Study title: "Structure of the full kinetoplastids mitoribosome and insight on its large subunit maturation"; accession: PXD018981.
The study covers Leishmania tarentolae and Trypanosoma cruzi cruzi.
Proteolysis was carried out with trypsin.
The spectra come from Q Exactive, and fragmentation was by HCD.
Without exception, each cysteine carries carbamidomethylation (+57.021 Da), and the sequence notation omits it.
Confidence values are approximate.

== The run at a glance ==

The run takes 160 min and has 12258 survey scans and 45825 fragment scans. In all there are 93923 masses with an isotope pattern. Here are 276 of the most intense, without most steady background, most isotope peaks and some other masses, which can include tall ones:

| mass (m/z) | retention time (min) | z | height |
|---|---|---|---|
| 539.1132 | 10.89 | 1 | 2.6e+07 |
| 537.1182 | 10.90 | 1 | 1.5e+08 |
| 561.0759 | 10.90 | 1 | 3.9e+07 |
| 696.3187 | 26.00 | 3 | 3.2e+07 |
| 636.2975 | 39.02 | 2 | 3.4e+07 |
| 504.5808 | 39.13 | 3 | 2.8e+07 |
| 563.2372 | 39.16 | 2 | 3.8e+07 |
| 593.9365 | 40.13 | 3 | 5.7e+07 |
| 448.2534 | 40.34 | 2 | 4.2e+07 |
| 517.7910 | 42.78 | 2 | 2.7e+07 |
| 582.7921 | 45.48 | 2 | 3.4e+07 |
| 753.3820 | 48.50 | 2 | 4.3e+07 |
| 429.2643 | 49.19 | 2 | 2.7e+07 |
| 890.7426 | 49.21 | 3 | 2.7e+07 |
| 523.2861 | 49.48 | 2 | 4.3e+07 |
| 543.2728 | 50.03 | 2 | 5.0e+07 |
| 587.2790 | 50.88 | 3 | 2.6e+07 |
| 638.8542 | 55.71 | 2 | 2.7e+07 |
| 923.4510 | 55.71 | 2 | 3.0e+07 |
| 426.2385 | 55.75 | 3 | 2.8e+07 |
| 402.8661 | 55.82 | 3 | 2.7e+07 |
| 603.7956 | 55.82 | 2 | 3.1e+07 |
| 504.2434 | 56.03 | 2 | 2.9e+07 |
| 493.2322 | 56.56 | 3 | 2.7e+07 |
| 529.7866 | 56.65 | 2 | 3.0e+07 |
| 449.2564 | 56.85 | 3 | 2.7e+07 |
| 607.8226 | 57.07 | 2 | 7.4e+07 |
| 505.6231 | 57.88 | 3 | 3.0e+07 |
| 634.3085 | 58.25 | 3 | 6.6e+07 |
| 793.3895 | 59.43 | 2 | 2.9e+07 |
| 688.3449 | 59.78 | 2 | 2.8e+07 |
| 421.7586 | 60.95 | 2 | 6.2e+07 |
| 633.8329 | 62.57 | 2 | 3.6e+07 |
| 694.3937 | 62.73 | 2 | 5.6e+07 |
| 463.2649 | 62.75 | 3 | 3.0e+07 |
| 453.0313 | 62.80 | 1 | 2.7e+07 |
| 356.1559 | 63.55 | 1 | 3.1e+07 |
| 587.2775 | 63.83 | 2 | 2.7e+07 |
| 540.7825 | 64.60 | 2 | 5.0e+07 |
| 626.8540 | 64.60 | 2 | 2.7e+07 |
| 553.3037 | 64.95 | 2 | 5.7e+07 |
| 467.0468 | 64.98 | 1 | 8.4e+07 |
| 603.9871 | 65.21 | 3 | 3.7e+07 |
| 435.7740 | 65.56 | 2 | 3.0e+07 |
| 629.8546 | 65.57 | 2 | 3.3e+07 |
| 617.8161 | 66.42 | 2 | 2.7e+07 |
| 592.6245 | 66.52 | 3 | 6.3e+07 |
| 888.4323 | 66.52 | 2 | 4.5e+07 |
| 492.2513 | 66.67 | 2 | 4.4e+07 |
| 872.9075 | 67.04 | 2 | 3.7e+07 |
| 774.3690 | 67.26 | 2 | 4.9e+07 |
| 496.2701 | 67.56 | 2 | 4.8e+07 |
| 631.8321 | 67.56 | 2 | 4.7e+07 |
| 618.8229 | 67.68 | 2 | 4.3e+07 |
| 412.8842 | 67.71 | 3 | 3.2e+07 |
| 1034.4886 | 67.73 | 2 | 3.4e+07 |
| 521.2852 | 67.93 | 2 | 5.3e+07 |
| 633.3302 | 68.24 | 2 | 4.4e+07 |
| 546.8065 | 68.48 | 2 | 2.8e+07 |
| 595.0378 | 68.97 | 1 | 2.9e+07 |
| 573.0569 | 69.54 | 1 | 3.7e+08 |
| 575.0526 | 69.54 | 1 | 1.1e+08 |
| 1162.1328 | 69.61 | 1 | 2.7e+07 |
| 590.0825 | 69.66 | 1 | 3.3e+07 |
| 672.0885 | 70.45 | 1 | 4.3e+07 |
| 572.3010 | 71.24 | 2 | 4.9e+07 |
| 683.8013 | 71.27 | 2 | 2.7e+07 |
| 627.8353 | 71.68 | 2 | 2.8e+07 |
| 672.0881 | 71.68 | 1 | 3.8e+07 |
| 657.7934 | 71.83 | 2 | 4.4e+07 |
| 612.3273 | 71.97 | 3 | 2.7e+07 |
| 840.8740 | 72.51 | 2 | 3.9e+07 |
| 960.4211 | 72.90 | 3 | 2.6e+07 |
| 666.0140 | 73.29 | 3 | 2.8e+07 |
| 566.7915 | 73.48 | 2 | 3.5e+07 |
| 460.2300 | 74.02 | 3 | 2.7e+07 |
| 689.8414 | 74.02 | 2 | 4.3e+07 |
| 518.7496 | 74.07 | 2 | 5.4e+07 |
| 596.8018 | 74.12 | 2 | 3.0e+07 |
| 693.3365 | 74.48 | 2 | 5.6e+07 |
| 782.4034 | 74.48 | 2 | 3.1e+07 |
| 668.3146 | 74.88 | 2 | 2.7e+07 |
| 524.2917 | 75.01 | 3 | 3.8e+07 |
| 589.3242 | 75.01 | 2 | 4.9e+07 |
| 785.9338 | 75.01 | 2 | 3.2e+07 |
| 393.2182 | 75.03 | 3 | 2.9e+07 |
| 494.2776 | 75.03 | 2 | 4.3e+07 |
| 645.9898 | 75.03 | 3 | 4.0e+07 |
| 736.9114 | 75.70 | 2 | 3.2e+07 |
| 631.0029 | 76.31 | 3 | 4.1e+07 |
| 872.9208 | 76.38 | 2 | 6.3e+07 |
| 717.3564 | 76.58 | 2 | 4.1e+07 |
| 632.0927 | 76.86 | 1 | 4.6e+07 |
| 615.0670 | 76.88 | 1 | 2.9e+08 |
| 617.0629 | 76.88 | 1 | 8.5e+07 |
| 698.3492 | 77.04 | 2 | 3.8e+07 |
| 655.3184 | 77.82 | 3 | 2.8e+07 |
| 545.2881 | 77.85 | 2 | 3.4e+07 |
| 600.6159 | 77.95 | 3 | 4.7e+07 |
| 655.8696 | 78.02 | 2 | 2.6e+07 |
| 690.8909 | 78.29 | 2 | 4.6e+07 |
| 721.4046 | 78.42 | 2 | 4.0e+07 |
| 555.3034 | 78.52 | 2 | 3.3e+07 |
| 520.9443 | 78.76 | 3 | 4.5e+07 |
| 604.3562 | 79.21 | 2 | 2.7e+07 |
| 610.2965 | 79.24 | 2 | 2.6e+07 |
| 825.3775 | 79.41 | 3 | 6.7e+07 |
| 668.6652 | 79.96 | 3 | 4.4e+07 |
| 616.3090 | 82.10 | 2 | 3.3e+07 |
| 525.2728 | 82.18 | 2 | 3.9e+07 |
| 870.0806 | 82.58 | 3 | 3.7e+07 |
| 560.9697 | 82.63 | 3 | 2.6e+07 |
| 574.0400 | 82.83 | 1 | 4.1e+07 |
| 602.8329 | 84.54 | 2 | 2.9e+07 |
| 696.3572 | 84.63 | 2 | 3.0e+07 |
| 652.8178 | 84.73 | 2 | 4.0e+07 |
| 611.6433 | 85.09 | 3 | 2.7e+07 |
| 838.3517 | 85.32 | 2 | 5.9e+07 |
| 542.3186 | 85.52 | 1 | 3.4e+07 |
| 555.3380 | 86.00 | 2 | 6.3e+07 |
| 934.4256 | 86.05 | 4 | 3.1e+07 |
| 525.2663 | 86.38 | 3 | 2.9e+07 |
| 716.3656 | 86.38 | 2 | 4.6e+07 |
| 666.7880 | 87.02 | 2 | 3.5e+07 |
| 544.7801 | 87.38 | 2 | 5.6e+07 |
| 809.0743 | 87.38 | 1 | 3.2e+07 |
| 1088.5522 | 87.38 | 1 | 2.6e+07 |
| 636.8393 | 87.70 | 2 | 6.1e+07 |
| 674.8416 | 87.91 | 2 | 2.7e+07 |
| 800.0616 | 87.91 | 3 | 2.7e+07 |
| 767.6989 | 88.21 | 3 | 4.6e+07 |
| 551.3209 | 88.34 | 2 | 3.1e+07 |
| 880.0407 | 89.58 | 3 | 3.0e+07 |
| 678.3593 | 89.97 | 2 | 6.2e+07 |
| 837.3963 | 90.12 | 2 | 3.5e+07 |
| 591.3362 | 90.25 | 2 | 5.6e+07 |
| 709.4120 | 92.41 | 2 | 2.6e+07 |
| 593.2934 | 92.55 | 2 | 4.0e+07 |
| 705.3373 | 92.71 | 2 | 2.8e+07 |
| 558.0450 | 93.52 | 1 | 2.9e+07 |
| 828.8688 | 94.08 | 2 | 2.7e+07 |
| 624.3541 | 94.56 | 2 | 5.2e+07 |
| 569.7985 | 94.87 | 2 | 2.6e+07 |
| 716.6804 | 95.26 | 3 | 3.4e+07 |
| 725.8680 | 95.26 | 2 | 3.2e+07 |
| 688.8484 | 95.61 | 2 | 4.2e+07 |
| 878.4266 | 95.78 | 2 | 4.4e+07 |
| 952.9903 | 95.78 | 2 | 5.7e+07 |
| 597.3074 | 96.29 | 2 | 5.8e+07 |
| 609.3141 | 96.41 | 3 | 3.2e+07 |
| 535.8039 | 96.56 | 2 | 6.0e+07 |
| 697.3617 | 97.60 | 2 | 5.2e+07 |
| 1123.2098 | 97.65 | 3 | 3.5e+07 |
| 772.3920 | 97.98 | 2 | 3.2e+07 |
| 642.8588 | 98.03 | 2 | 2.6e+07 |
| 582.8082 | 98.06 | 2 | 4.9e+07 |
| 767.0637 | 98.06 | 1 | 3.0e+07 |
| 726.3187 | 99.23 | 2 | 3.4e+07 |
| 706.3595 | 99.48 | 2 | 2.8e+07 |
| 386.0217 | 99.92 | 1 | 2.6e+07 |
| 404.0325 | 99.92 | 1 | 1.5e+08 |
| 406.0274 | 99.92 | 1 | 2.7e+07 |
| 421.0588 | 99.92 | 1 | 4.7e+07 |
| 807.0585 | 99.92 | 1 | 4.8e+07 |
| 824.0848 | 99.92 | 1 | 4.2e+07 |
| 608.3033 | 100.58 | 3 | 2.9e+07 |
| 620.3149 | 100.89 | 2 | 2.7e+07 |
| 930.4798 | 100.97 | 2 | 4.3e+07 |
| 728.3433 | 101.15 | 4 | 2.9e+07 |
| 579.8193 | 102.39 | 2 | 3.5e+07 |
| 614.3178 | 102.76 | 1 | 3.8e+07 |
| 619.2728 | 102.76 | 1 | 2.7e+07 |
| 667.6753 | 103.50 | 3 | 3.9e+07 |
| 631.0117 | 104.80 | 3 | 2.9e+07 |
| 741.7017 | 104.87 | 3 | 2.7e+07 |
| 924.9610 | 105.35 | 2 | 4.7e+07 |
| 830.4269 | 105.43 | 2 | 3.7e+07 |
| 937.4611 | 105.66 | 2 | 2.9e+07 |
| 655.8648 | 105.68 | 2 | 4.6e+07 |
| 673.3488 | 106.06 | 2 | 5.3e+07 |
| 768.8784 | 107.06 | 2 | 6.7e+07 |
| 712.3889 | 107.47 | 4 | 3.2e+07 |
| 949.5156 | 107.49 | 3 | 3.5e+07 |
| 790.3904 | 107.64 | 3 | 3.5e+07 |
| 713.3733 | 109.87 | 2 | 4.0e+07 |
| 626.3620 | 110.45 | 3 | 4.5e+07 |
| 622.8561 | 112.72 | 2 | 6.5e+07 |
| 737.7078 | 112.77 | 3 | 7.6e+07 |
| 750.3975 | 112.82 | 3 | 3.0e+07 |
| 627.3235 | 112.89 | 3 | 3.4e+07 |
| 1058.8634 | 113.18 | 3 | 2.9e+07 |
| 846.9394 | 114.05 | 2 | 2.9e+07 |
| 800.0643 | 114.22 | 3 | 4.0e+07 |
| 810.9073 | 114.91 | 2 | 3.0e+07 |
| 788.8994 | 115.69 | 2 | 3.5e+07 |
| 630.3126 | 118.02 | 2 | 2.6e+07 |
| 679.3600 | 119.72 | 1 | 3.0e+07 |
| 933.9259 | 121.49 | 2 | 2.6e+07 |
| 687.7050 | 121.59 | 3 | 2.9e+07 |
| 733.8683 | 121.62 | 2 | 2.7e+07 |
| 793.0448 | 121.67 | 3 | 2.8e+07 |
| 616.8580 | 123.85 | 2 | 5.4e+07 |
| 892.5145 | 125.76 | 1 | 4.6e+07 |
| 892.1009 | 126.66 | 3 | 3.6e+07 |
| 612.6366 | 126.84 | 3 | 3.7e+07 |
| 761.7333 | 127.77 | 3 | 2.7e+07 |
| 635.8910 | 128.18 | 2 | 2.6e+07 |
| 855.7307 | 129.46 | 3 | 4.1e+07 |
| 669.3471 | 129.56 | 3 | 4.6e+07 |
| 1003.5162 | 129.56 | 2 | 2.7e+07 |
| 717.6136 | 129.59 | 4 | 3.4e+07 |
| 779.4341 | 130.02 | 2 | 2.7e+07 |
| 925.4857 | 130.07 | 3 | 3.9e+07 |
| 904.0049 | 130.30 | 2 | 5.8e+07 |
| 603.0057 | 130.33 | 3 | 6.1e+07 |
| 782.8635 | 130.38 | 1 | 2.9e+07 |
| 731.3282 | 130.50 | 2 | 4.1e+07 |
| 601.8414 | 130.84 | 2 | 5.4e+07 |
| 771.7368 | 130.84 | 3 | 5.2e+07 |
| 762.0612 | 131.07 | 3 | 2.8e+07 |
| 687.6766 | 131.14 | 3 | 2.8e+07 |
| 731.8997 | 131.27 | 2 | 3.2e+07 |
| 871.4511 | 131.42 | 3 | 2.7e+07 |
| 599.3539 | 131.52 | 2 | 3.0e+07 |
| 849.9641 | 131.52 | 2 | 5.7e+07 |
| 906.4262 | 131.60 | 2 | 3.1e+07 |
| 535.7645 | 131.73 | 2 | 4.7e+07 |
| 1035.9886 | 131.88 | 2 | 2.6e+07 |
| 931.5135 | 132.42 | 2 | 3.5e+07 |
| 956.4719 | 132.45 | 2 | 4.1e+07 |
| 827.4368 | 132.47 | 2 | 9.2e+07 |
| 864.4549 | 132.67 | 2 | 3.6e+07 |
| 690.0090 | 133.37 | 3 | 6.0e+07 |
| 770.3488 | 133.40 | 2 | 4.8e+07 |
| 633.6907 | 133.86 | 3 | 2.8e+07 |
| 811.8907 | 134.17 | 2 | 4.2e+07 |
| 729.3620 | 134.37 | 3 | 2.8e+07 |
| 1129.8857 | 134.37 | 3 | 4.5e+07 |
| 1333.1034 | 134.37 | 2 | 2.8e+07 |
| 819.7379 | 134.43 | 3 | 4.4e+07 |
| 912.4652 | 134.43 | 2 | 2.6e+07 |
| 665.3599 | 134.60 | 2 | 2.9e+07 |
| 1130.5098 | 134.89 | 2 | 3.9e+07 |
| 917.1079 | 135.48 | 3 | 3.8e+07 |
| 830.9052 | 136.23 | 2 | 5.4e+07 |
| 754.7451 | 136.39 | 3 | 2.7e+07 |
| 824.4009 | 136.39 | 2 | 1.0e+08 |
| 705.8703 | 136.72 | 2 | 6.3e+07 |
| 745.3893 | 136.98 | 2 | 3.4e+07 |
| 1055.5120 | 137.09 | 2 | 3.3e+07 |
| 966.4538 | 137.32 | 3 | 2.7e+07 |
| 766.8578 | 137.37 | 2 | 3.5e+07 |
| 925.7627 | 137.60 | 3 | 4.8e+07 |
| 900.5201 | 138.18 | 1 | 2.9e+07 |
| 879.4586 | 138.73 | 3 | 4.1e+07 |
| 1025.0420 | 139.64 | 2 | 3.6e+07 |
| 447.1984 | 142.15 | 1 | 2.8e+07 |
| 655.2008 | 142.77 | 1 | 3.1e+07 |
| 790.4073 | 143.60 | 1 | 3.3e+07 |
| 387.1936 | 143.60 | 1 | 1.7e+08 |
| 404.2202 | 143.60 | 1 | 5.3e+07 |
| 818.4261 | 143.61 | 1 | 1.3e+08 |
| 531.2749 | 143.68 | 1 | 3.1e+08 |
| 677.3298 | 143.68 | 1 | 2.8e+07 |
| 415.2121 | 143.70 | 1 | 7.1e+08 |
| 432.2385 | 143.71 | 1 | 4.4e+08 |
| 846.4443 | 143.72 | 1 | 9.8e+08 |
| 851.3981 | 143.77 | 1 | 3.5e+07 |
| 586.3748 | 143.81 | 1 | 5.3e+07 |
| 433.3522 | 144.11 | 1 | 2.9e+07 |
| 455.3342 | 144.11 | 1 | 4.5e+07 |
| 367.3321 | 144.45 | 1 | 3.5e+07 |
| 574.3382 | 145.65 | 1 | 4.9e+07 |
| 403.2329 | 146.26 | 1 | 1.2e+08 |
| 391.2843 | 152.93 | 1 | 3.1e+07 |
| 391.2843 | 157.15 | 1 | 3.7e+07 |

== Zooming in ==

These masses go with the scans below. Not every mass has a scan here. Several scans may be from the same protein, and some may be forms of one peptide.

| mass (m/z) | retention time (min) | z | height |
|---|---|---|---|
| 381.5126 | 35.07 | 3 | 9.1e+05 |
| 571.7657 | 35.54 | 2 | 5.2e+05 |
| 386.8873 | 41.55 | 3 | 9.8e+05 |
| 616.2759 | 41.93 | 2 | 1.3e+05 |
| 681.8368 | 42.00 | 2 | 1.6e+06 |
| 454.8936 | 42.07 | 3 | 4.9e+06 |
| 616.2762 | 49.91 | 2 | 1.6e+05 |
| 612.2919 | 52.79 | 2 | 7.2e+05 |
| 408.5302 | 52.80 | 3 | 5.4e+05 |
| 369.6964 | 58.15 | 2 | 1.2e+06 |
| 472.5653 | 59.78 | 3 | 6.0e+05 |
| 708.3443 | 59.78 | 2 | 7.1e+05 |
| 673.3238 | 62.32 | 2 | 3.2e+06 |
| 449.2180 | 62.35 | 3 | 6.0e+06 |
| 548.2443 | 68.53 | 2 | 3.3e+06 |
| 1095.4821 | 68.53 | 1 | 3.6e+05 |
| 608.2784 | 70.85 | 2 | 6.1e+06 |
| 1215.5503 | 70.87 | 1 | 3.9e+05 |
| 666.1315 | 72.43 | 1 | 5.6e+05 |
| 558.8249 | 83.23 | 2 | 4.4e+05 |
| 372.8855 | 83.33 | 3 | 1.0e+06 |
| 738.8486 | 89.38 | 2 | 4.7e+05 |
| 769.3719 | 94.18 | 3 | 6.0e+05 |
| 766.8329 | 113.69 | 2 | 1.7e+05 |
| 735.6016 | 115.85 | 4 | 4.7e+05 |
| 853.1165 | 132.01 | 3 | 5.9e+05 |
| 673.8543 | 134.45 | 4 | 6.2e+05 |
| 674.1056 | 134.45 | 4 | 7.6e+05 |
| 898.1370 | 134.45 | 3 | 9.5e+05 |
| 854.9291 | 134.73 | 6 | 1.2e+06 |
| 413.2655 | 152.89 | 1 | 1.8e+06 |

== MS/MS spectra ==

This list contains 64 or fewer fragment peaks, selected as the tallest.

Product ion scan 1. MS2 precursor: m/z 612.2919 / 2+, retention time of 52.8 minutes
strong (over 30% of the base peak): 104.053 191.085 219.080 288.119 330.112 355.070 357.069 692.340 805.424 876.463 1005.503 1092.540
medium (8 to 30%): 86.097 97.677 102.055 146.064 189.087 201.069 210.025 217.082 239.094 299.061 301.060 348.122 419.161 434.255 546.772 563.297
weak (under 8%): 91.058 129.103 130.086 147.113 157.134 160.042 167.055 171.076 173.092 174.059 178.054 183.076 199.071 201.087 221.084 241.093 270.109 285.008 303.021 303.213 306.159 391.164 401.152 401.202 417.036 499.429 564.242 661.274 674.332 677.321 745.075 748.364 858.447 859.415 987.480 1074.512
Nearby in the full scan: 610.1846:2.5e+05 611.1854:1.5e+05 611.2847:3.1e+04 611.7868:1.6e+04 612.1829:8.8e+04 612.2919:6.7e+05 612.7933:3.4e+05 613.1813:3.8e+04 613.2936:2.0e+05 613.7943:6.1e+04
Hits:
1. MSEALEEMRK (confidence 99%)
Source protein: Uncharacterized protein (LtaPh_3315600, A0A640KQV2)
Peak identities: [(147.11, "y1"), (303.21, "y2"), (434.26, "y3"), (563.30, "y4"), (692.34, "y5"), (805.42, "y6"), (876.46, "y7"), (1005.50, "y8"), (1092.54, "y9"), (546.77, "y9^2"), (219.08, "b2"), (348.12, "b3"), (419.16, "b4"), (129.10, "y1-H2O"), (130.09, "y1-NH3"), (674.33, "y5-H2O"), (858.45, "y7-H2O"), (201.07, "b2-H2O"), (330.11, "b3-H2O"), (401.15, "b4-H2O"), (191.09, "a2"), (391.16, "a4"), (173.09, "int(EA-CO)"), (183.08, "int(EA-H2O)"), (189.09, "int(SE-CO)"), (199.07, "int(SE-H2O)"), (201.09, "int(EA)"), (217.08, "int(SE)"), (270.11, "int(SEA-H2O)"), (288.12, "int(SEA)"), (401.20, "int(SEAL)"), (86.10, "immonium L/I"), (102.06, "immonium E"), (104.05, "immonium M")]

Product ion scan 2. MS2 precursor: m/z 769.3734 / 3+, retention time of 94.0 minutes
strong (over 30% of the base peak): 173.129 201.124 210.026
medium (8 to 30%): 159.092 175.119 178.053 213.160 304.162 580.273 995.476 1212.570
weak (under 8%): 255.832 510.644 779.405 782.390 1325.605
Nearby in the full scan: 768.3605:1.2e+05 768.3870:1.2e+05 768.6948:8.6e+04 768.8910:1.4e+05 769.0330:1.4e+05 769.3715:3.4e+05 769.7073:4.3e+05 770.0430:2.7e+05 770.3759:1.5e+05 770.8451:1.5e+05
Hits:
1. SIANAYDRYSAVSEAKFEER (confidence 90%)
Source protein: Uncharacterized protein (LtaPh_3315600, A0A640KQV2)
Peak identities: [(175.12, "y1"), (304.16, "y2"), (580.27, "y4"), (779.41, "y6"), (995.48, "y8"), (201.12, "b2"), (1212.57, "b11"), (173.13, "a2")]

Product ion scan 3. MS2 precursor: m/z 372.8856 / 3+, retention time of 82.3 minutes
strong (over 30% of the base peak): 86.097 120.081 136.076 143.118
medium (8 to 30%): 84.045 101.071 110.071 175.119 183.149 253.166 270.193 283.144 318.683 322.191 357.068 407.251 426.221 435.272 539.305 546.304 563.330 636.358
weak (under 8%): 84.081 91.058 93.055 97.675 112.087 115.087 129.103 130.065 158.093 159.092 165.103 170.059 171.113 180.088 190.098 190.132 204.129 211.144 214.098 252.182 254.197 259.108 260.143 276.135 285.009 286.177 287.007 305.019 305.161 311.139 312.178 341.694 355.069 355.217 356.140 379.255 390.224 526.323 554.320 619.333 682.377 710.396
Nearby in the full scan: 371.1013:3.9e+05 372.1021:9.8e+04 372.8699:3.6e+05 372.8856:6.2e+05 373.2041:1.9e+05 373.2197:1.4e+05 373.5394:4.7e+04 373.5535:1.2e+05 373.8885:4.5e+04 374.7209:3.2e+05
Hits:
1. LRHFQLFR (confidence 99%)
Source protein: Uncharacterized protein (C3747_247g25, A0A2V2VP10, Trypanosoma cruzi)
Peak identities: [(175.12, "y1"), (322.19, "y2"), (435.27, "y3"), (563.33, "y4"), (710.40, "y5"), (270.19, "b2"), (407.25, "b3"), (204.13, "b3^2"), (554.32, "b4"), (682.38, "b5"), (341.69, "b5^2"), (158.09, "y1-NH3"), (305.16, "y2-NH3"), (546.30, "y4-NH3"), (252.18, "b2-H2O"), (253.17, "b2-NH3"), (390.22, "b3-NH3"), (379.26, "a3"), (526.32, "a4"), (276.14, "int(FQ)"), (84.05, "immonium Q-NH3"), (86.10, "immonium L/I"), (101.07, "immonium Q"), (110.07, "immonium H"), (112.09, "immonium R-NH3"), (120.08, "immonium F")]

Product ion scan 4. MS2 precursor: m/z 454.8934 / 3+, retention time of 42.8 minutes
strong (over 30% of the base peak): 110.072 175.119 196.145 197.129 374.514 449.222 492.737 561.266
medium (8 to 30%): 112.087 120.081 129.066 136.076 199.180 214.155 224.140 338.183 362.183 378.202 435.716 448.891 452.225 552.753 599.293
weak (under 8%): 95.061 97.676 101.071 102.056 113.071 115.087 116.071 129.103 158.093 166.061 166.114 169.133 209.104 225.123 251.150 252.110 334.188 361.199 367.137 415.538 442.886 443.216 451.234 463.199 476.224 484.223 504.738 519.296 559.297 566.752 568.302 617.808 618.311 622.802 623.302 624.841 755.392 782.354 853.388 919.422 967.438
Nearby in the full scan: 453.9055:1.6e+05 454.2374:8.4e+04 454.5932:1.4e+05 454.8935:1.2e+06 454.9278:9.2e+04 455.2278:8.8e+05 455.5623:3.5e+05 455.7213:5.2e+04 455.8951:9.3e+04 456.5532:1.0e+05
Hits:
1. QIHNDRFNYR (confidence 99%)
Source protein: Uncharacterized protein (C3747_247g25, A0A2V2VP10, Trypanosoma cruzi)
Peak identities: [(175.12, "y1"), (338.18, "y2"), (452.23, "y3"), (599.29, "y4"), (755.39, "y5"), (378.20, "y5^2"), (435.72, "y6^2"), (492.74, "y7^2"), (561.27, "y8^2"), (374.51, "y8^3"), (617.81, "y9^2"), (158.09, "y1-NH3"), (967.44, "y7-NH3"), (484.22, "y7-NH3^2"), (552.75, "y8-NH3^2"), (224.14, "b2-H2O"), (225.12, "b2-NH3"), (361.20, "b3-H2O"), (362.18, "b3-NH3"), (476.22, "b4-NH3"), (504.74, "b8-NH3^2"), (101.07, "a1"), (214.16, "a2"), (448.89, "precursor-H2O^3"), (449.22, "precursor-NH3^3"), (251.15, "int(IH)"), (252.11, "int(HN)"), (367.14, "int(HND)"), (110.07, "immonium H"), (112.09, "immonium R-NH3"), (120.08, "immonium F"), (136.08, "immonium Y"), (618.31, "y9^2 13C")]

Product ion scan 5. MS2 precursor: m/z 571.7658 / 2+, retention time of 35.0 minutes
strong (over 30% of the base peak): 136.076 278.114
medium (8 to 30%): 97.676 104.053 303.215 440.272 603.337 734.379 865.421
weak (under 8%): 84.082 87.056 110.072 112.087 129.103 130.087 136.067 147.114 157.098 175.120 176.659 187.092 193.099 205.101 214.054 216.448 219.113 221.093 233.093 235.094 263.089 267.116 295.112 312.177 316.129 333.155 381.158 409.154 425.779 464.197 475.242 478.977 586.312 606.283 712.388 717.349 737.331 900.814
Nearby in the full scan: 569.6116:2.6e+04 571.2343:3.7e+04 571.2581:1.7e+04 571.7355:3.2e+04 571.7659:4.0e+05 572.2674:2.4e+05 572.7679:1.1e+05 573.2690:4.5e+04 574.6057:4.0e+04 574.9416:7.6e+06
Hits:
1. GGYMMYHRK (confidence 99%)
Source protein: Uncharacterized protein (C3747_247g25, A0A2V2VP10, Trypanosoma cruzi)
Peak identities: [(147.11, "y1"), (303.22, "y2"), (440.27, "y3"), (603.34, "y4"), (734.38, "y5"), (865.42, "y6"), (278.11, "b3"), (409.15, "b4"), (129.10, "y1-H2O"), (130.09, "y1-NH3"), (586.31, "y4-NH3"), (717.35, "y5-NH3"), (87.06, "a2"), (381.16, "a4"), (193.10, "int(GY-CO)"), (221.09, "int(GY)"), (235.09, "int(MM-CO)"), (263.09, "int(MM)"), (267.12, "int(YM-CO)"), (295.11, "int(YM)"), (84.08, "immonium K-NH3"), (104.05, "immonium M"), (110.07, "immonium H"), (112.09, "immonium R-NH3"), (136.08, "immonium Y")]

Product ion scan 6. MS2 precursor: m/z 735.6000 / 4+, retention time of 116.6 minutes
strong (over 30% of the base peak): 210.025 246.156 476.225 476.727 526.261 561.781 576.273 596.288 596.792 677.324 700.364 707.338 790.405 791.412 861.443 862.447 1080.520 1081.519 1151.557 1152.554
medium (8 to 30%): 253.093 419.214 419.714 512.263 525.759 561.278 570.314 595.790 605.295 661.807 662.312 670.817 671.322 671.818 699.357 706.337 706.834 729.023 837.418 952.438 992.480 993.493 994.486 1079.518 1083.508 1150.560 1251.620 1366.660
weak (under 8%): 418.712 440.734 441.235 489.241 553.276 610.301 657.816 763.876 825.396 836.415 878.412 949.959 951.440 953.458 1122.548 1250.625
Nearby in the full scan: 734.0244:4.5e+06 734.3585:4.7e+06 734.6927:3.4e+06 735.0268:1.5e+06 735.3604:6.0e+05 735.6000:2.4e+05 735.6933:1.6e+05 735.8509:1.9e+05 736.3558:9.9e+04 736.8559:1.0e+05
Hits:
1. VGNEEKWAQAAMEYIHEKNHVNDAR (confidence 60%)
Source protein: Uncharacterized protein (LtaPh_3315600, A0A640KQV2), if the peptide is right
Peak identities: [(246.16, "y2"), (825.40, "y7"), (610.30, "y10^2"), (878.41, "y14^2")]
Likely also present: RNWLEHDVASMALTSQDAR, 3+, precursor 734.02. Ions: y4 489.24, b4 570.31, y5 576.27, y6 677.32, b5 699.36, y7 790.41, b6 836.42, y8 861.44, b7 951.44, y9 992.48, y10 1079.52

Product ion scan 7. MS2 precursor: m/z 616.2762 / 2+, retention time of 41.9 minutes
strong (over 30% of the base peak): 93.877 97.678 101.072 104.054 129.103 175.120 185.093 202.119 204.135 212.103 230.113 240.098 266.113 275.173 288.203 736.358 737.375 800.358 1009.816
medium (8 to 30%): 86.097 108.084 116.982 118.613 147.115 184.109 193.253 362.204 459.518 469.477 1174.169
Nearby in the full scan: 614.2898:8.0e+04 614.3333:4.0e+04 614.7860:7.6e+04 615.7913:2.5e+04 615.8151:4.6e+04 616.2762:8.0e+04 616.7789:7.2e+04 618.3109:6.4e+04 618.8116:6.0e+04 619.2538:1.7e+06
Hits:
1. QTAMGYM[Oxidation]ASAGK (confidence 95%)
Source protein: Uncharacterized protein (LtaPh_3315600, A0A640KQV2)
Peak identities: [(147.12, "y1"), (204.14, "y2"), (275.17, "y3"), (362.20, "y4"), (800.36, "y8"), (230.11, "b2"), (129.10, "y1-H2O"), (212.10, "b2-H2O"), (101.07, "a1"), (202.12, "a2"), (104.05, "immonium M")]

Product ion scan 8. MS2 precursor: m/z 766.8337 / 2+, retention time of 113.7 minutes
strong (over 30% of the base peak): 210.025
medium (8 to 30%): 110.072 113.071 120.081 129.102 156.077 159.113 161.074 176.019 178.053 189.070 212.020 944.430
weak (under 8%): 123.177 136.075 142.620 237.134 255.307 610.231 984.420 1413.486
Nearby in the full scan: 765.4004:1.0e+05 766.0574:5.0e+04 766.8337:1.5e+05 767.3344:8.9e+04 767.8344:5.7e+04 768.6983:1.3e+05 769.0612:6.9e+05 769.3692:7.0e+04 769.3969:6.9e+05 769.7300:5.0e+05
Hits:
1. MTQSTDNPNTHMR (confidence 60%)
Source protein: Amino acid transporter, putative (LtaPh_2716600, A0A640KQQ5), if the peptide is right
Peak identities: [(984.42, "y8"), (110.07, "immonium H")]

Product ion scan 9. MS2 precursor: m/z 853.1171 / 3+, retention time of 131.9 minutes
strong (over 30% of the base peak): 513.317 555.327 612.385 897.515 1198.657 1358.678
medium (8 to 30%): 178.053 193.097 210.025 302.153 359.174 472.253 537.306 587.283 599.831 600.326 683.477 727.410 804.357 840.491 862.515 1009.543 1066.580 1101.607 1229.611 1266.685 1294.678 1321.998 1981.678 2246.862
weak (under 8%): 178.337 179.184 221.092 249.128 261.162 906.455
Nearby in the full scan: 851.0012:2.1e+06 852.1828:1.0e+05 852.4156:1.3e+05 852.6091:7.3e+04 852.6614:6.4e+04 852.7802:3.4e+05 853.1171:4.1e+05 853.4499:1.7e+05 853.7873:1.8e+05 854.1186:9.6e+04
Hits:
1. RPSLTPPLM[Oxidation]GYEPGFGLDVPQLR picked at isotope +1 (confidence 99%)
Source protein: Uncharacterized protein (LtaPh_3315600, A0A640KQV2)
Peak identities: [(513.32, "y4"), (612.39, "y5"), (727.41, "y6"), (840.49, "y7"), (897.52, "y8"), (1101.61, "y10"), (1198.66, "y11"), (599.83, "y11^2"), (555.33, "b5"), (862.52, "b8"), (1009.54, "b9"), (1066.58, "b10"), (1358.68, "b12"), (537.31, "b5-H2O"), (1294.68, "b12-CH4SO"), (906.46, "b17-H2O^2"), (193.10, "int(GY-CO)"), (221.09, "int(GY)"), (302.15, "int(PGF)"), (359.17, "int(PGFG)"), (472.25, "int(PGFGL)"), (587.28, "int(PGFGLD)")]

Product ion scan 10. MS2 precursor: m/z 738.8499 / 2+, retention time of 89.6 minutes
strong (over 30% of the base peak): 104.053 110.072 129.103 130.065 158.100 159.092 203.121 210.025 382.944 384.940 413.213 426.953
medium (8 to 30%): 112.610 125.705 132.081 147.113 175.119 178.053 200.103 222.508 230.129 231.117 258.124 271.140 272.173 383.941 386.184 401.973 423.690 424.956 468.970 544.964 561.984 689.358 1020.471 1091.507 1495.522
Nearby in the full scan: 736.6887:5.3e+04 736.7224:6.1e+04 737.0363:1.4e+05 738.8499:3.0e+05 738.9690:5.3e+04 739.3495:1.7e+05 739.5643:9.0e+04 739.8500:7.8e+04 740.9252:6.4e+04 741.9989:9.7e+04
Hits:
1. WAQAAMEYIHEK (confidence 50%)
2. WAQAAMEYLHEK (confidence 50%)
Source protein: Uncharacterized protein (LtaPh_3315600, A0A640KQV2)
Peak identities (top candidate): [(147.11, "y1"), (413.21, "y3"), (689.36, "y5"), (1020.47, "y8"), (1091.51, "y9"), (258.12, "b2"), (386.18, "b3"), (129.10, "y1-H2O"), (230.13, "a2"), (271.14, "int(AQA)"), (104.05, "immonium M"), (110.07, "immonium H"), (159.09, "immonium W")]

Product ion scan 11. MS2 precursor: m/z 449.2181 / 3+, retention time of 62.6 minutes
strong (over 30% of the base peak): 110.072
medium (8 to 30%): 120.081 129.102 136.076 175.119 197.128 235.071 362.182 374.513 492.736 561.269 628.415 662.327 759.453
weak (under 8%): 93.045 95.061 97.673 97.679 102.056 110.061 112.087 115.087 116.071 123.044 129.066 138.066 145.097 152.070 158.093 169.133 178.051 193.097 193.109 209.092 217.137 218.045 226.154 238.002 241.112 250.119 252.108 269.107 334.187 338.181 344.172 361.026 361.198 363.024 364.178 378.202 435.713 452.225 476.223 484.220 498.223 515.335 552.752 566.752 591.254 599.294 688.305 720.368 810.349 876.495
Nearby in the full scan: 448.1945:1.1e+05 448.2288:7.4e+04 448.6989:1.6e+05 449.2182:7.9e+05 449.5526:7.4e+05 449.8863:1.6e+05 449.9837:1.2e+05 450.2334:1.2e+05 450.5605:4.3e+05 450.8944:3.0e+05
Relative to scan 4, this peptide measures about 17.03 Da lighter. The peaks in common include that scan's y2, y3, y4, y5^2, y6^2, y7^2, y8^2 and y8^3.
Hits:
1. [Gln->pyro-Glu]-QIHNDRFNYR (confidence 99%)
Source protein: Uncharacterized protein (C3747_247g25, A0A2V2VP10, Trypanosoma cruzi)
Peak identities: [(175.12, "y1"), (338.18, "y2"), (452.23, "y3"), (599.29, "y4"), (378.20, "y5^2"), (435.71, "y6^2"), (492.74, "y7^2"), (561.27, "y8^2"), (374.51, "y8^3"), (362.18, "b3"), (476.22, "b4"), (591.25, "b5"), (158.09, "y1-NH3"), (484.22, "y7-NH3^2"), (552.75, "y8-NH3^2"), (344.17, "b3-H2O"), (197.13, "a2"), (334.19, "a3"), (252.11, "int(HN)"), (110.07, "immonium H"), (112.09, "immonium R-NH3"), (120.08, "immonium F"), (136.08, "immonium Y")]

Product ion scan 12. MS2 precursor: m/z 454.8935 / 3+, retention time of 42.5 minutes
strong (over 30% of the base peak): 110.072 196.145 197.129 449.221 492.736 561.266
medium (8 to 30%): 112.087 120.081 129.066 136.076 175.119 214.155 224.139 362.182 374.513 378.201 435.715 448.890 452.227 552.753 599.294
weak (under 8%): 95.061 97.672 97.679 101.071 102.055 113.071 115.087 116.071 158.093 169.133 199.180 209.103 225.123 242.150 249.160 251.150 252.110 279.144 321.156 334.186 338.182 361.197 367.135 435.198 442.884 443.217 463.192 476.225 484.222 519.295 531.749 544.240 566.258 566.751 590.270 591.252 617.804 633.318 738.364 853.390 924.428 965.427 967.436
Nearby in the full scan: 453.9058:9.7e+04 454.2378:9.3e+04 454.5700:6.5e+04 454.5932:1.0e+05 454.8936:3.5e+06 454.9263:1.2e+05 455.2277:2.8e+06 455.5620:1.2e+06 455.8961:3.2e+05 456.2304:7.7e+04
The same precursor as scan 4 and at about the same time. Shared peaks include that scan's y3, y4, y5^2, y6^2, y7^2, y8^2, y8^3 and y9^2.
Hits:
1. QIHNDRFNYR (confidence 99%)
Source protein: Uncharacterized protein (C3747_247g25, A0A2V2VP10, Trypanosoma cruzi)
Peak identities: [(175.12, "y1"), (338.18, "y2"), (452.23, "y3"), (599.29, "y4"), (378.20, "y5^2"), (435.72, "y6^2"), (492.74, "y7^2"), (561.27, "y8^2"), (374.51, "y8^3"), (617.80, "y9^2"), (242.15, "b2"), (158.09, "y1-NH3"), (321.16, "y2-NH3"), (435.20, "y3-NH3"), (738.36, "y5-NH3"), (853.39, "y6-NH3"), (967.44, "y7-NH3"), (484.22, "y7-NH3^2"), (552.75, "y8-NH3^2"), (224.14, "b2-H2O"), (225.12, "b2-NH3"), (361.20, "b3-H2O"), (362.18, "b3-NH3"), (476.23, "b4-NH3"), (590.27, "b5-H2O"), (591.25, "b5-NH3"), (101.07, "a1"), (214.16, "a2"), (448.89, "precursor-H2O^3"), (449.22, "precursor-NH3^3"), (251.15, "int(IH)"), (252.11, "int(HN)"), (367.14, "int(HND)"), (110.07, "immonium H"), (112.09, "immonium R-NH3"), (120.08, "immonium F"), (136.08, "immonium Y")]

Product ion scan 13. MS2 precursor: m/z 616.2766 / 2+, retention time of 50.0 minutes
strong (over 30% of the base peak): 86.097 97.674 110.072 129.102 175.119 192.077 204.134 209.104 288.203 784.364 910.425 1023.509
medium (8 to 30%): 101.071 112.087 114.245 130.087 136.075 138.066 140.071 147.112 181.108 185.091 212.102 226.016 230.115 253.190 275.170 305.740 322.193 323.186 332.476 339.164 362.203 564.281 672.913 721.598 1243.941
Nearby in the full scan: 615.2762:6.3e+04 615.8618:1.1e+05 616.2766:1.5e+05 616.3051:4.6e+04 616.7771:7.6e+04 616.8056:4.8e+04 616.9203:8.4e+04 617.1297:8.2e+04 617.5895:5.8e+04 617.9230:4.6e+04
The same precursor as scan 7, but 8 min later. A modification may sit on another residue here, which would move the fragments between the two sites. Shared peaks include that scan's b2, y1, y2, y3 and y4.
Hits:
1. QTAM[Oxidation]GYMASAGK (confidence 99%)
Source protein: Uncharacterized protein (LtaPh_3315600, A0A640KQV2)
Peak identities: [(147.11, "y1"), (204.13, "y2"), (275.17, "y3"), (362.20, "y4"), (564.28, "y6"), (784.36, "y8"), (230.12, "b2"), (129.10, "y1-H2O"), (130.09, "y1-NH3"), (212.10, "b2-H2O"), (101.07, "a1"), (136.08, "immonium Y")]

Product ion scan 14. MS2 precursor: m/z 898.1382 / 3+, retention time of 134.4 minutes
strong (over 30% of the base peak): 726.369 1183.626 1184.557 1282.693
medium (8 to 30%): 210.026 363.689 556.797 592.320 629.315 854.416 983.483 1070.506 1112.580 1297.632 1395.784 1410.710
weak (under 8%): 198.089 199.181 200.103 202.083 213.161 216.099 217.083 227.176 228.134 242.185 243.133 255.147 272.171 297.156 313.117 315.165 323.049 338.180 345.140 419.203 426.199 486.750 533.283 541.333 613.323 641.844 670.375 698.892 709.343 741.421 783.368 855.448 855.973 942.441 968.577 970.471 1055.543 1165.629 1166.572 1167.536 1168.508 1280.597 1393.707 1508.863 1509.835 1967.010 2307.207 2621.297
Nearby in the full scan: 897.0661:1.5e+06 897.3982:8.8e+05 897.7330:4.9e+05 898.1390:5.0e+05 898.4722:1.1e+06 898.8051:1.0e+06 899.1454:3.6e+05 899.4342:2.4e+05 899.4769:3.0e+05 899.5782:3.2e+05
Hits:
1. KLGLEEALEEAVLLNSEQPPGHYR (confidence 99%)
Source protein: Uncharacterized protein (LtaPh_3315600, A0A640KQV2)
Peak identities: [(338.18, "y2"), (629.32, "y5"), (315.17, "y5^2"), (726.37, "y6"), (363.69, "y6^2"), (854.42, "y7"), (983.48, "y8"), (1070.51, "y9"), (1184.56, "y10"), (1297.63, "y11"), (1410.71, "y12"), (855.45, "y15^2"), (242.19, "b2"), (541.33, "b5"), (670.38, "b6"), (741.42, "b7"), (1112.58, "b10"), (556.80, "b10^2"), (1183.63, "b11"), (592.32, "b11^2"), (1282.69, "b12"), (641.84, "b12^2"), (1395.78, "b13"), (1508.86, "b14"), (1967.01, "b18"), (709.34, "y6-NH3"), (419.20, "y7-NH3^2"), (1167.54, "y10-NH3"), (1280.60, "y11-NH3"), (1393.71, "y12-NH3"), (1165.63, "b11-H2O"), (1166.57, "b11-NH3"), (199.18, "int(LL-CO)"), (202.08, "int(NS)"), (213.16, "int(VL)"), (217.08, "int(SE)"), (227.18, "int(LL)"), (228.13, "int(LN)"), (243.13, "int(LE)"), (345.14, "int(SEQ)")]

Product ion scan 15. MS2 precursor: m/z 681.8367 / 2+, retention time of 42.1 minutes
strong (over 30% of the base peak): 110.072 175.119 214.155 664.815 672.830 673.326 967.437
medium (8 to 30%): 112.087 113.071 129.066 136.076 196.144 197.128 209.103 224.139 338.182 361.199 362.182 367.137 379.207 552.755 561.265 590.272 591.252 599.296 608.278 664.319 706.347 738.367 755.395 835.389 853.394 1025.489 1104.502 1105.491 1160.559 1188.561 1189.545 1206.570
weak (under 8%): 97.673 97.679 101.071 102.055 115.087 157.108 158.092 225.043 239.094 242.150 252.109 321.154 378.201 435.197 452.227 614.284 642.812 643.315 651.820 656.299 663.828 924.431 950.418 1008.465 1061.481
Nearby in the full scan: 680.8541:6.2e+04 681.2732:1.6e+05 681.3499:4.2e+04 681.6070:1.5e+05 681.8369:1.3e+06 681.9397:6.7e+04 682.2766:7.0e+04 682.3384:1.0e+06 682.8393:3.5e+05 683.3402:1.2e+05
Same neutral mass as scan 12, in a different charge state and at about the same time. The peaks in common include scan 12's b2, y1, y2, y3, y4, y5^2 and y8^2.
Hits:
1. QIHNDRFNYR (confidence 99%)
Source protein: Uncharacterized protein (C3747_247g25, A0A2V2VP10, Trypanosoma cruzi)
Peak identities: [(175.12, "y1"), (338.18, "y2"), (452.23, "y3"), (599.30, "y4"), (755.40, "y5"), (378.20, "y5^2"), (561.27, "y8^2"), (242.15, "b2"), (379.21, "b3"), (608.28, "b5"), (1025.49, "b8"), (1188.56, "b9"), (157.11, "y1-H2O"), (158.09, "y1-NH3"), (321.15, "y2-NH3"), (435.20, "y3-NH3"), (738.37, "y5-NH3"), (853.39, "y6-NH3"), (967.44, "y7-NH3"), (1104.50, "y8-NH3"), (552.76, "y8-NH3^2"), (224.14, "b2-H2O"), (361.20, "b3-H2O"), (362.18, "b3-NH3"), (590.27, "b5-H2O"), (591.25, "b5-NH3"), (1008.47, "b8-NH3"), (101.07, "a1"), (214.16, "a2"), (1160.56, "a9"), (672.83, "precursor-H2O^2"), (673.33, "precursor-NH3^2"), (252.11, "int(HN)"), (367.14, "int(HND)"), (110.07, "immonium H"), (112.09, "immonium R-NH3"), (136.08, "immonium Y")]

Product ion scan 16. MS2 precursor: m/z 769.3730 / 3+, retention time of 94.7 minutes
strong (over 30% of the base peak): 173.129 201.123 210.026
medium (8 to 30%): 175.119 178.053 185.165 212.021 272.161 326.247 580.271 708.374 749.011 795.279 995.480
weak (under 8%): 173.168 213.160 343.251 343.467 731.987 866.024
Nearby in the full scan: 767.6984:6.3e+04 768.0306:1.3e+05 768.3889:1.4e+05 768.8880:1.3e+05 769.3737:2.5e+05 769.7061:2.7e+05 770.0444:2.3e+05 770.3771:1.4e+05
The same precursor as scan 2. Shared peaks include scan 2's b2, y1, y4 and y8.
Hits:
1. SIANAYDRYSAVSEAKFEER (confidence 90%)
Source protein: Uncharacterized protein (LtaPh_3315600, A0A640KQV2)
Peak identities: [(175.12, "y1"), (580.27, "y4"), (708.37, "y5"), (995.48, "y8"), (201.12, "b2"), (272.16, "b3"), (173.13, "a2")]

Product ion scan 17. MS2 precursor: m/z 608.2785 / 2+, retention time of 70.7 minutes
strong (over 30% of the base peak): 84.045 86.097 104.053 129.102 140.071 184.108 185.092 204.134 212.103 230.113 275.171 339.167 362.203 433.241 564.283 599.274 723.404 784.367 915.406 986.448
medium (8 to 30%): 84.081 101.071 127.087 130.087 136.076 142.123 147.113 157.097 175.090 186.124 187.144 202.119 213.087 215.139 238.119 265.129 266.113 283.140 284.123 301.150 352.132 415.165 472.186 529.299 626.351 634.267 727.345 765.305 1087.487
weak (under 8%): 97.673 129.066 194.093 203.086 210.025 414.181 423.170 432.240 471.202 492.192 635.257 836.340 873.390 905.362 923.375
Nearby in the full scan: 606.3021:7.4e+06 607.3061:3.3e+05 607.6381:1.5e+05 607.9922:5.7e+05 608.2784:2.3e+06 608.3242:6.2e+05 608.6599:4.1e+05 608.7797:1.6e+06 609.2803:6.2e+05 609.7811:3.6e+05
Relative to scan 7, the neutral mass is about 16.00 Da lighter. Shared peaks include that scan's b2, y1, y2, y3 and y4. Shifted by that mass: that scan's y8 to 784.37.
Hits:
1. QTAMGYMASAGK (confidence 99%)
Source protein: Uncharacterized protein (LtaPh_3315600, A0A640KQV2)
Peak identities: [(147.11, "y1"), (204.13, "y2"), (275.17, "y3"), (362.20, "y4"), (433.24, "y5"), (564.28, "y6"), (727.35, "y7"), (784.37, "y8"), (915.41, "y9"), (986.45, "y10"), (1087.49, "y11"), (230.11, "b2"), (301.15, "b3"), (129.10, "y1-H2O"), (130.09, "y1-NH3"), (186.12, "y2-H2O"), (212.10, "b2-H2O"), (213.09, "b2-NH3"), (283.14, "b3-H2O"), (284.12, "b3-NH3"), (414.18, "b4-H2O"), (415.17, "b4-NH3"), (471.20, "b5-H2O"), (472.19, "b5-NH3"), (634.27, "b6-H2O"), (765.31, "b7-H2O"), (836.34, "b8-H2O"), (923.38, "b9-H2O"), (101.07, "a1"), (202.12, "a2"), (599.27, "precursor-H2O^2"), (129.07, "int(AG)"), (175.09, "int(AM-CO)"), (203.09, "int(AM)"), (352.13, "int(MGY)"), (423.17, "int(AMGY)"), (84.05, "immonium Q-NH3"), (84.08, "immonium K-NH3"), (104.05, "immonium M"), (136.08, "immonium Y")]
Likely also present: LTDENGDKILPPPPSTK, 3+, precursor 607.99. Ions: b2 215.14, y5 529.30, y6 626.35, y7 723.40, b8 873.39

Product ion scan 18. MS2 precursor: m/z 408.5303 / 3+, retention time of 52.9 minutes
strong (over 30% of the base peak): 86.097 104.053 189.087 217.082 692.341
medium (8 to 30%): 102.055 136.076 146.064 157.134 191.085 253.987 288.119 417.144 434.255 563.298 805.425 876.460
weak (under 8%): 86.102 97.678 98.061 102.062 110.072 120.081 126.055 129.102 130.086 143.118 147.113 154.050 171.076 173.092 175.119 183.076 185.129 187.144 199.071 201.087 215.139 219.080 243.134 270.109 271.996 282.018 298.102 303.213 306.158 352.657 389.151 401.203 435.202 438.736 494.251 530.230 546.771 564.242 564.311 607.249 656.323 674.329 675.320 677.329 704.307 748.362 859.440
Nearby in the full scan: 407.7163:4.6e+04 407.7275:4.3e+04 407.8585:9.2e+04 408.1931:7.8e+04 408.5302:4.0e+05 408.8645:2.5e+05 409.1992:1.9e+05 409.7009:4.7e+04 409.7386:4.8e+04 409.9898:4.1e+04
Same neutral mass as scan 1, in a different charge state and at about the same time. Recurring here: that scan's y1, y2, y3, y4, y5, y6, y7 and y9^2.
Hits:
1. MSEALEEMRK (confidence 99%)
Source protein: Uncharacterized protein (LtaPh_3315600, A0A640KQV2)
Peak identities: [(147.11, "y1"), (303.21, "y2"), (434.26, "y3"), (563.30, "y4"), (692.34, "y5"), (805.43, "y6"), (876.46, "y7"), (438.74, "y7^2"), (546.77, "y9^2"), (219.08, "b2"), (129.10, "y1-H2O"), (130.09, "y1-NH3"), (674.33, "y5-H2O"), (675.32, "y5-NH3"), (859.44, "y7-NH3"), (494.25, "y8-H2O^2"), (530.23, "b9-H2O^2"), (191.09, "a2"), (157.13, "int(AL-CO)"), (173.09, "int(EA-CO)"), (183.08, "int(EA-H2O)"), (185.13, "int(AL)"), (189.09, "int(SE-CO)"), (199.07, "int(SE-H2O)"), (201.09, "int(EA)"), (215.14, "int(LE-CO)"), (217.08, "int(SE)"), (243.13, "int(LE)"), (270.11, "int(SEA-H2O)"), (288.12, "int(SEA)"), (401.20, "int(SEAL)"), (86.10, "immonium L/I"), (102.06, "immonium E"), (104.05, "immonium M")]

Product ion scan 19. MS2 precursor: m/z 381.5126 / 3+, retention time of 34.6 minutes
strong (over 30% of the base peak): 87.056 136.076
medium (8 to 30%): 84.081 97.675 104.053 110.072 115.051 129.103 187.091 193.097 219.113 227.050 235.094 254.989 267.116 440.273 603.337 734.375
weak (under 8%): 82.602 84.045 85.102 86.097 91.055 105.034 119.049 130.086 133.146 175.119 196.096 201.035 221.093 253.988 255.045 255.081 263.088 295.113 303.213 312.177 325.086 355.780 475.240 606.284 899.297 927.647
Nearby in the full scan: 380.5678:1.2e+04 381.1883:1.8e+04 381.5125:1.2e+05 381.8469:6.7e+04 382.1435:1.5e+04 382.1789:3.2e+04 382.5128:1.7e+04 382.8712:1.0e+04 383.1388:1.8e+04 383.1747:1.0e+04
Same neutral mass as scan 5, in a different charge state and at about the same time. Recurring here: that scan's y2, y3, y4 and y5.
Hits:
1. GGYMMYHRK (confidence 99%)
Source protein: Uncharacterized protein (C3747_247g25, A0A2V2VP10, Trypanosoma cruzi)
Peak identities: [(303.21, "y2"), (440.27, "y3"), (603.34, "y4"), (734.38, "y5"), (115.05, "b2"), (129.10, "y1-H2O"), (130.09, "y1-NH3"), (87.06, "a2"), (193.10, "int(GY-CO)"), (221.09, "int(GY)"), (235.09, "int(MM-CO)"), (263.09, "int(MM)"), (267.12, "int(YM-CO)"), (295.11, "int(YM)"), (84.08, "immonium K-NH3"), (104.05, "immonium M"), (110.07, "immonium H"), (136.08, "immonium Y")]

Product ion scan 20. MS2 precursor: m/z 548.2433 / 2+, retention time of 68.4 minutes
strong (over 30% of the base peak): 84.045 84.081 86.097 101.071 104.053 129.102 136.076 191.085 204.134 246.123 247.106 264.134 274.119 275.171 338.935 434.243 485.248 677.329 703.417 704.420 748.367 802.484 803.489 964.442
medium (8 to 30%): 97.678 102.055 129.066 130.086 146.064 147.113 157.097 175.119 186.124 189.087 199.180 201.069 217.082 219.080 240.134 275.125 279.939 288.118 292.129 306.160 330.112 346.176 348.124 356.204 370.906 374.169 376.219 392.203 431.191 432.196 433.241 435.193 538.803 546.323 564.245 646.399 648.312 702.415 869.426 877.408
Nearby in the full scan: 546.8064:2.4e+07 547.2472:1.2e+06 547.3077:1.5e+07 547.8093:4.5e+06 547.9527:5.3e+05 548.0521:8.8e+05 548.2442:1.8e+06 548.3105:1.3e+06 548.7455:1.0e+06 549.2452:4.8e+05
Against scan 18, this peptide measures about 128.10 Da lighter. Shared peaks include scan 18's b2. Moved by the same mass: that scan's y2 to 175.12 (y1 here), y3 to 306.16 (y2 here), y5 to 564.25 (y4 here), y6 to 677.33 (y5 here), y7 to 748.37 (y6 here).
Hits:
1. MSEALEEMR (confidence 99%)
Source protein: Uncharacterized protein (LtaPh_3315600, A0A640KQV2)
Peak identities: [(175.12, "y1"), (306.16, "y2"), (564.25, "y4"), (677.33, "y5"), (748.37, "y6"), (877.41, "y7"), (964.44, "y8"), (219.08, "b2"), (348.12, "b3"), (201.07, "b2-H2O"), (330.11, "b3-H2O"), (191.09, "a2"), (288.12, "int(SEA)"), (84.05, "immonium E-H2O"), (86.10, "immonium L/I"), (102.06, "immonium E"), (104.05, "immonium M")]
Likely also present: QYVGVLGTAGK, 2+, precursor 546.81. Ions: y1 147.11, y2 204.13, y3 275.17, b2 292.13, y4 376.22, y5 433.24, y6 546.32, y8 702.42

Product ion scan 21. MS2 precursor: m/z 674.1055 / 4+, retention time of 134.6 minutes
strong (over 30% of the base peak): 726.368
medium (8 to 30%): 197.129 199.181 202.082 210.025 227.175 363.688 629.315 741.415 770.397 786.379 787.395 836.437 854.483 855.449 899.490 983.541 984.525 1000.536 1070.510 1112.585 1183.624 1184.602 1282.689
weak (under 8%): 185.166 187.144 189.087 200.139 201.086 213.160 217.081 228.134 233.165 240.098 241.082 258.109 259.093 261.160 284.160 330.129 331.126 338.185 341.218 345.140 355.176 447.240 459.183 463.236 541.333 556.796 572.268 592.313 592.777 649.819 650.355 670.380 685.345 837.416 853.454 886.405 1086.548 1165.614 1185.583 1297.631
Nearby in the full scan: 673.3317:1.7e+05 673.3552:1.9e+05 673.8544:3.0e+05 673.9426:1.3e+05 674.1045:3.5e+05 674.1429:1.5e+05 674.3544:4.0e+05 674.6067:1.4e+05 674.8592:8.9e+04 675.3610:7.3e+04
Hits:
1. KLGLEEALEEAVLLNSEQPPGHYR picked at isotope +1 (confidence 99%)
Source protein: Uncharacterized protein (LtaPh_3315600, A0A640KQV2)
Peak identities: [(338.19, "y2"), (629.32, "y5"), (726.37, "y6"), (363.69, "y6^2"), (1070.51, "y9"), (592.78, "y10^2"), (1297.63, "y11"), (541.33, "b5"), (670.38, "b6"), (741.42, "b7"), (983.54, "b9"), (1112.59, "b10"), (556.80, "b10^2"), (1183.62, "b11"), (592.31, "b11^2"), (1282.69, "b12"), (355.18, "y6-NH3^2"), (1165.61, "b11-H2O"), (185.17, "int(VL-CO)"), (189.09, "int(SE-CO)"), (199.18, "int(LL-CO)"), (200.14, "int(LN-CO)"), (201.09, "int(EA)"), (202.08, "int(NS)"), (213.16, "int(VL)"), (217.08, "int(SE)"), (227.18, "int(LL)"), (228.13, "int(LN)"), (240.10, "int(EQ-H2O)"), (241.08, "int(EE-H2O)"), (258.11, "int(EQ)"), (259.09, "int(EE)"), (330.13, "int(EEA)"), (331.13, "int(NSE)"), (341.22, "int(LLN)"), (345.14, "int(SEQ)"), (459.18, "int(NSEQ)")]

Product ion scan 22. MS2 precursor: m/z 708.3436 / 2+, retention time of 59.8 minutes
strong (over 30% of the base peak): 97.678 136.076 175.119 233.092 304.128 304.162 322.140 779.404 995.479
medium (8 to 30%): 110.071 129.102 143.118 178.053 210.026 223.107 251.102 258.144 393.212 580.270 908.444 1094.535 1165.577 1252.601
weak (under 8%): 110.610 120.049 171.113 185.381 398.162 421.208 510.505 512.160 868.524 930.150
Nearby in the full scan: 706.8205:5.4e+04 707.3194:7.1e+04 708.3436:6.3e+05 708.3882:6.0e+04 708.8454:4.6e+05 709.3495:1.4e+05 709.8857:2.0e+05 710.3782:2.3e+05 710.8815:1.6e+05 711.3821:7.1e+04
Compared with scan 16, the neutral mass is about 890.42 Da lighter. Recurring here: that scan's y1, y4 and y8.
Hits:
1. YSAVSEAKFEER (confidence 99%)
Source protein: Uncharacterized protein (LtaPh_3315600, A0A640KQV2)
Peak identities: [(175.12, "y1"), (304.16, "y2"), (580.27, "y4"), (779.40, "y6"), (908.44, "y7"), (995.48, "y8"), (1094.54, "y9"), (1165.58, "y10"), (251.10, "b2"), (322.14, "b3"), (421.21, "b4"), (233.09, "b2-H2O"), (304.13, "b3-H2O"), (223.11, "a2"), (393.21, "a4"), (143.12, "int(AV-CO)"), (171.11, "int(AV)"), (258.14, "int(SAV)"), (136.08, "immonium Y")]

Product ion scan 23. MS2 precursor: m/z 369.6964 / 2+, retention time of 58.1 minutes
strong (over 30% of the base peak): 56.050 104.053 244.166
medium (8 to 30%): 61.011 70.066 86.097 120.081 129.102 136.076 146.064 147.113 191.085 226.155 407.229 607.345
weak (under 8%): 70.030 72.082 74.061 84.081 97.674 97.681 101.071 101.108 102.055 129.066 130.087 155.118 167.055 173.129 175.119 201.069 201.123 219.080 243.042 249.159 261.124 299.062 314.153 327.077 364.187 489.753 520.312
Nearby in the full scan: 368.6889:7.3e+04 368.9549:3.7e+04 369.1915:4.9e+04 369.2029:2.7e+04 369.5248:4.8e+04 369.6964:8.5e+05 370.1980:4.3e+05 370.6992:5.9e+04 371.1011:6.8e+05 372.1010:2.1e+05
Hits: no reliable match

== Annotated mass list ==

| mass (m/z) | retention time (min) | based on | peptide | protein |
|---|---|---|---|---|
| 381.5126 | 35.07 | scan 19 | GGYMMYHRK | Uncharacterized protein (A0A2V2VP10) |
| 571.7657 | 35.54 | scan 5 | GGYMMYHRK | Uncharacterized protein (A0A2V2VP10) |
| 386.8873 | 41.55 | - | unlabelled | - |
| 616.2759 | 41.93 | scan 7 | QTAMGYM[Oxidation]ASAGK | Uncharacterized protein (A0A640KQV2) |
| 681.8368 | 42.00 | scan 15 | QIHNDRFNYR | Uncharacterized protein (A0A2V2VP10) |
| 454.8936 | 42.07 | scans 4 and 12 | QIHNDRFNYR | Uncharacterized protein (A0A2V2VP10) |
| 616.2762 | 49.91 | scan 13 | QTAM[Oxidation]GYMASAGK | Uncharacterized protein (A0A640KQV2) |
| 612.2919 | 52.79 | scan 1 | MSEALEEMRK | Uncharacterized protein (A0A640KQV2) |
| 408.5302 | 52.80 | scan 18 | MSEALEEMRK | Uncharacterized protein (A0A640KQV2) |
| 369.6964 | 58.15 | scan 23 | unlabelled | - |
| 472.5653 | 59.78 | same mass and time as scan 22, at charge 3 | YSAVSEAKFEER | Uncharacterized protein (A0A640KQV2) |
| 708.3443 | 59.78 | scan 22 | YSAVSEAKFEER | Uncharacterized protein (A0A640KQV2) |
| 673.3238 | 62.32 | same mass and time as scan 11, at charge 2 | [Gln->pyro-Glu]-QIHNDRFNYR | Uncharacterized protein (A0A2V2VP10) |
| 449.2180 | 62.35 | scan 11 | [Gln->pyro-Glu]-QIHNDRFNYR | Uncharacterized protein (A0A2V2VP10) |
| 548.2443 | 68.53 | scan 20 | MSEALEEMR | Uncharacterized protein (A0A640KQV2) |
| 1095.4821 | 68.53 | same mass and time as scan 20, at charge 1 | MSEALEEMR | Uncharacterized protein (A0A640KQV2) |
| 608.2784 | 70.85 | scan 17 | QTAMGYMASAGK | Uncharacterized protein (A0A640KQV2) |
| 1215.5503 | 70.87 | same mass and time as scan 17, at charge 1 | QTAMGYMASAGK | Uncharacterized protein (A0A640KQV2) |
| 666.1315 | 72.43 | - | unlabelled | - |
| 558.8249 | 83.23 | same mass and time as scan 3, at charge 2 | LRHFQLFR | Uncharacterized protein (A0A2V2VP10) |
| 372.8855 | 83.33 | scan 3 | LRHFQLFR | Uncharacterized protein (A0A2V2VP10) |
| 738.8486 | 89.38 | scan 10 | WAQAAMEYIHEK (I or L uncertain) | Uncharacterized protein (A0A640KQV2) |
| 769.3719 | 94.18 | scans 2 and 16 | SIANAYDRYSAVSEAKFEER | Uncharacterized protein (A0A640KQV2) |
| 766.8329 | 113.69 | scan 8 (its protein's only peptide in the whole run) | MTQSTDNPNTHMR (uncertain) | Amino acid transporter, putative (A0A640KQQ5), if the peptide is right (rests on one peptide) |
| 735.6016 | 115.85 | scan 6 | VGNEEKWAQAAMEYIHEKNHVNDAR (uncertain) | Uncharacterized protein (A0A640KQV2), if the peptide is right |
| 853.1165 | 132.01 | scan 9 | RPSLTPPLM[Oxidation]GYEPGFGLDVPQLR picked at isotope +1 | Uncharacterized protein (A0A640KQV2) |
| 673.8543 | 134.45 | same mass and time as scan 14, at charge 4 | KLGLEEALEEAVLLNSEQPPGHYR | Uncharacterized protein (A0A640KQV2) |
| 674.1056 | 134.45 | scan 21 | KLGLEEALEEAVLLNSEQPPGHYR picked at isotope +1 | Uncharacterized protein (A0A640KQV2) |
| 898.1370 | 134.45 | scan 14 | KLGLEEALEEAVLLNSEQPPGHYR | Uncharacterized protein (A0A640KQV2) |
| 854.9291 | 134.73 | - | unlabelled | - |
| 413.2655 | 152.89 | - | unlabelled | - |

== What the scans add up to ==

- Scans 1, 2, 7, 9, 10, 13, 14, 16, 17, 18, 20, 21 and 22: 8 peptides of Uncharacterized protein (LtaPh_3315600, A0A640KQV2). These scans cover residues 23-34, 41-52, 70-89 and 97-152 of its 293 residues. Scan 6 may belong here too.
- Scans 3, 4, 5, 11, 12, 15 and 19: 3 peptides of Uncharacterized protein (C3747_247g25, A0A2V2VP10, Trypanosoma cruzi). These scans cover residues 10-18, 70-77 and 180-189 of its 193 residues.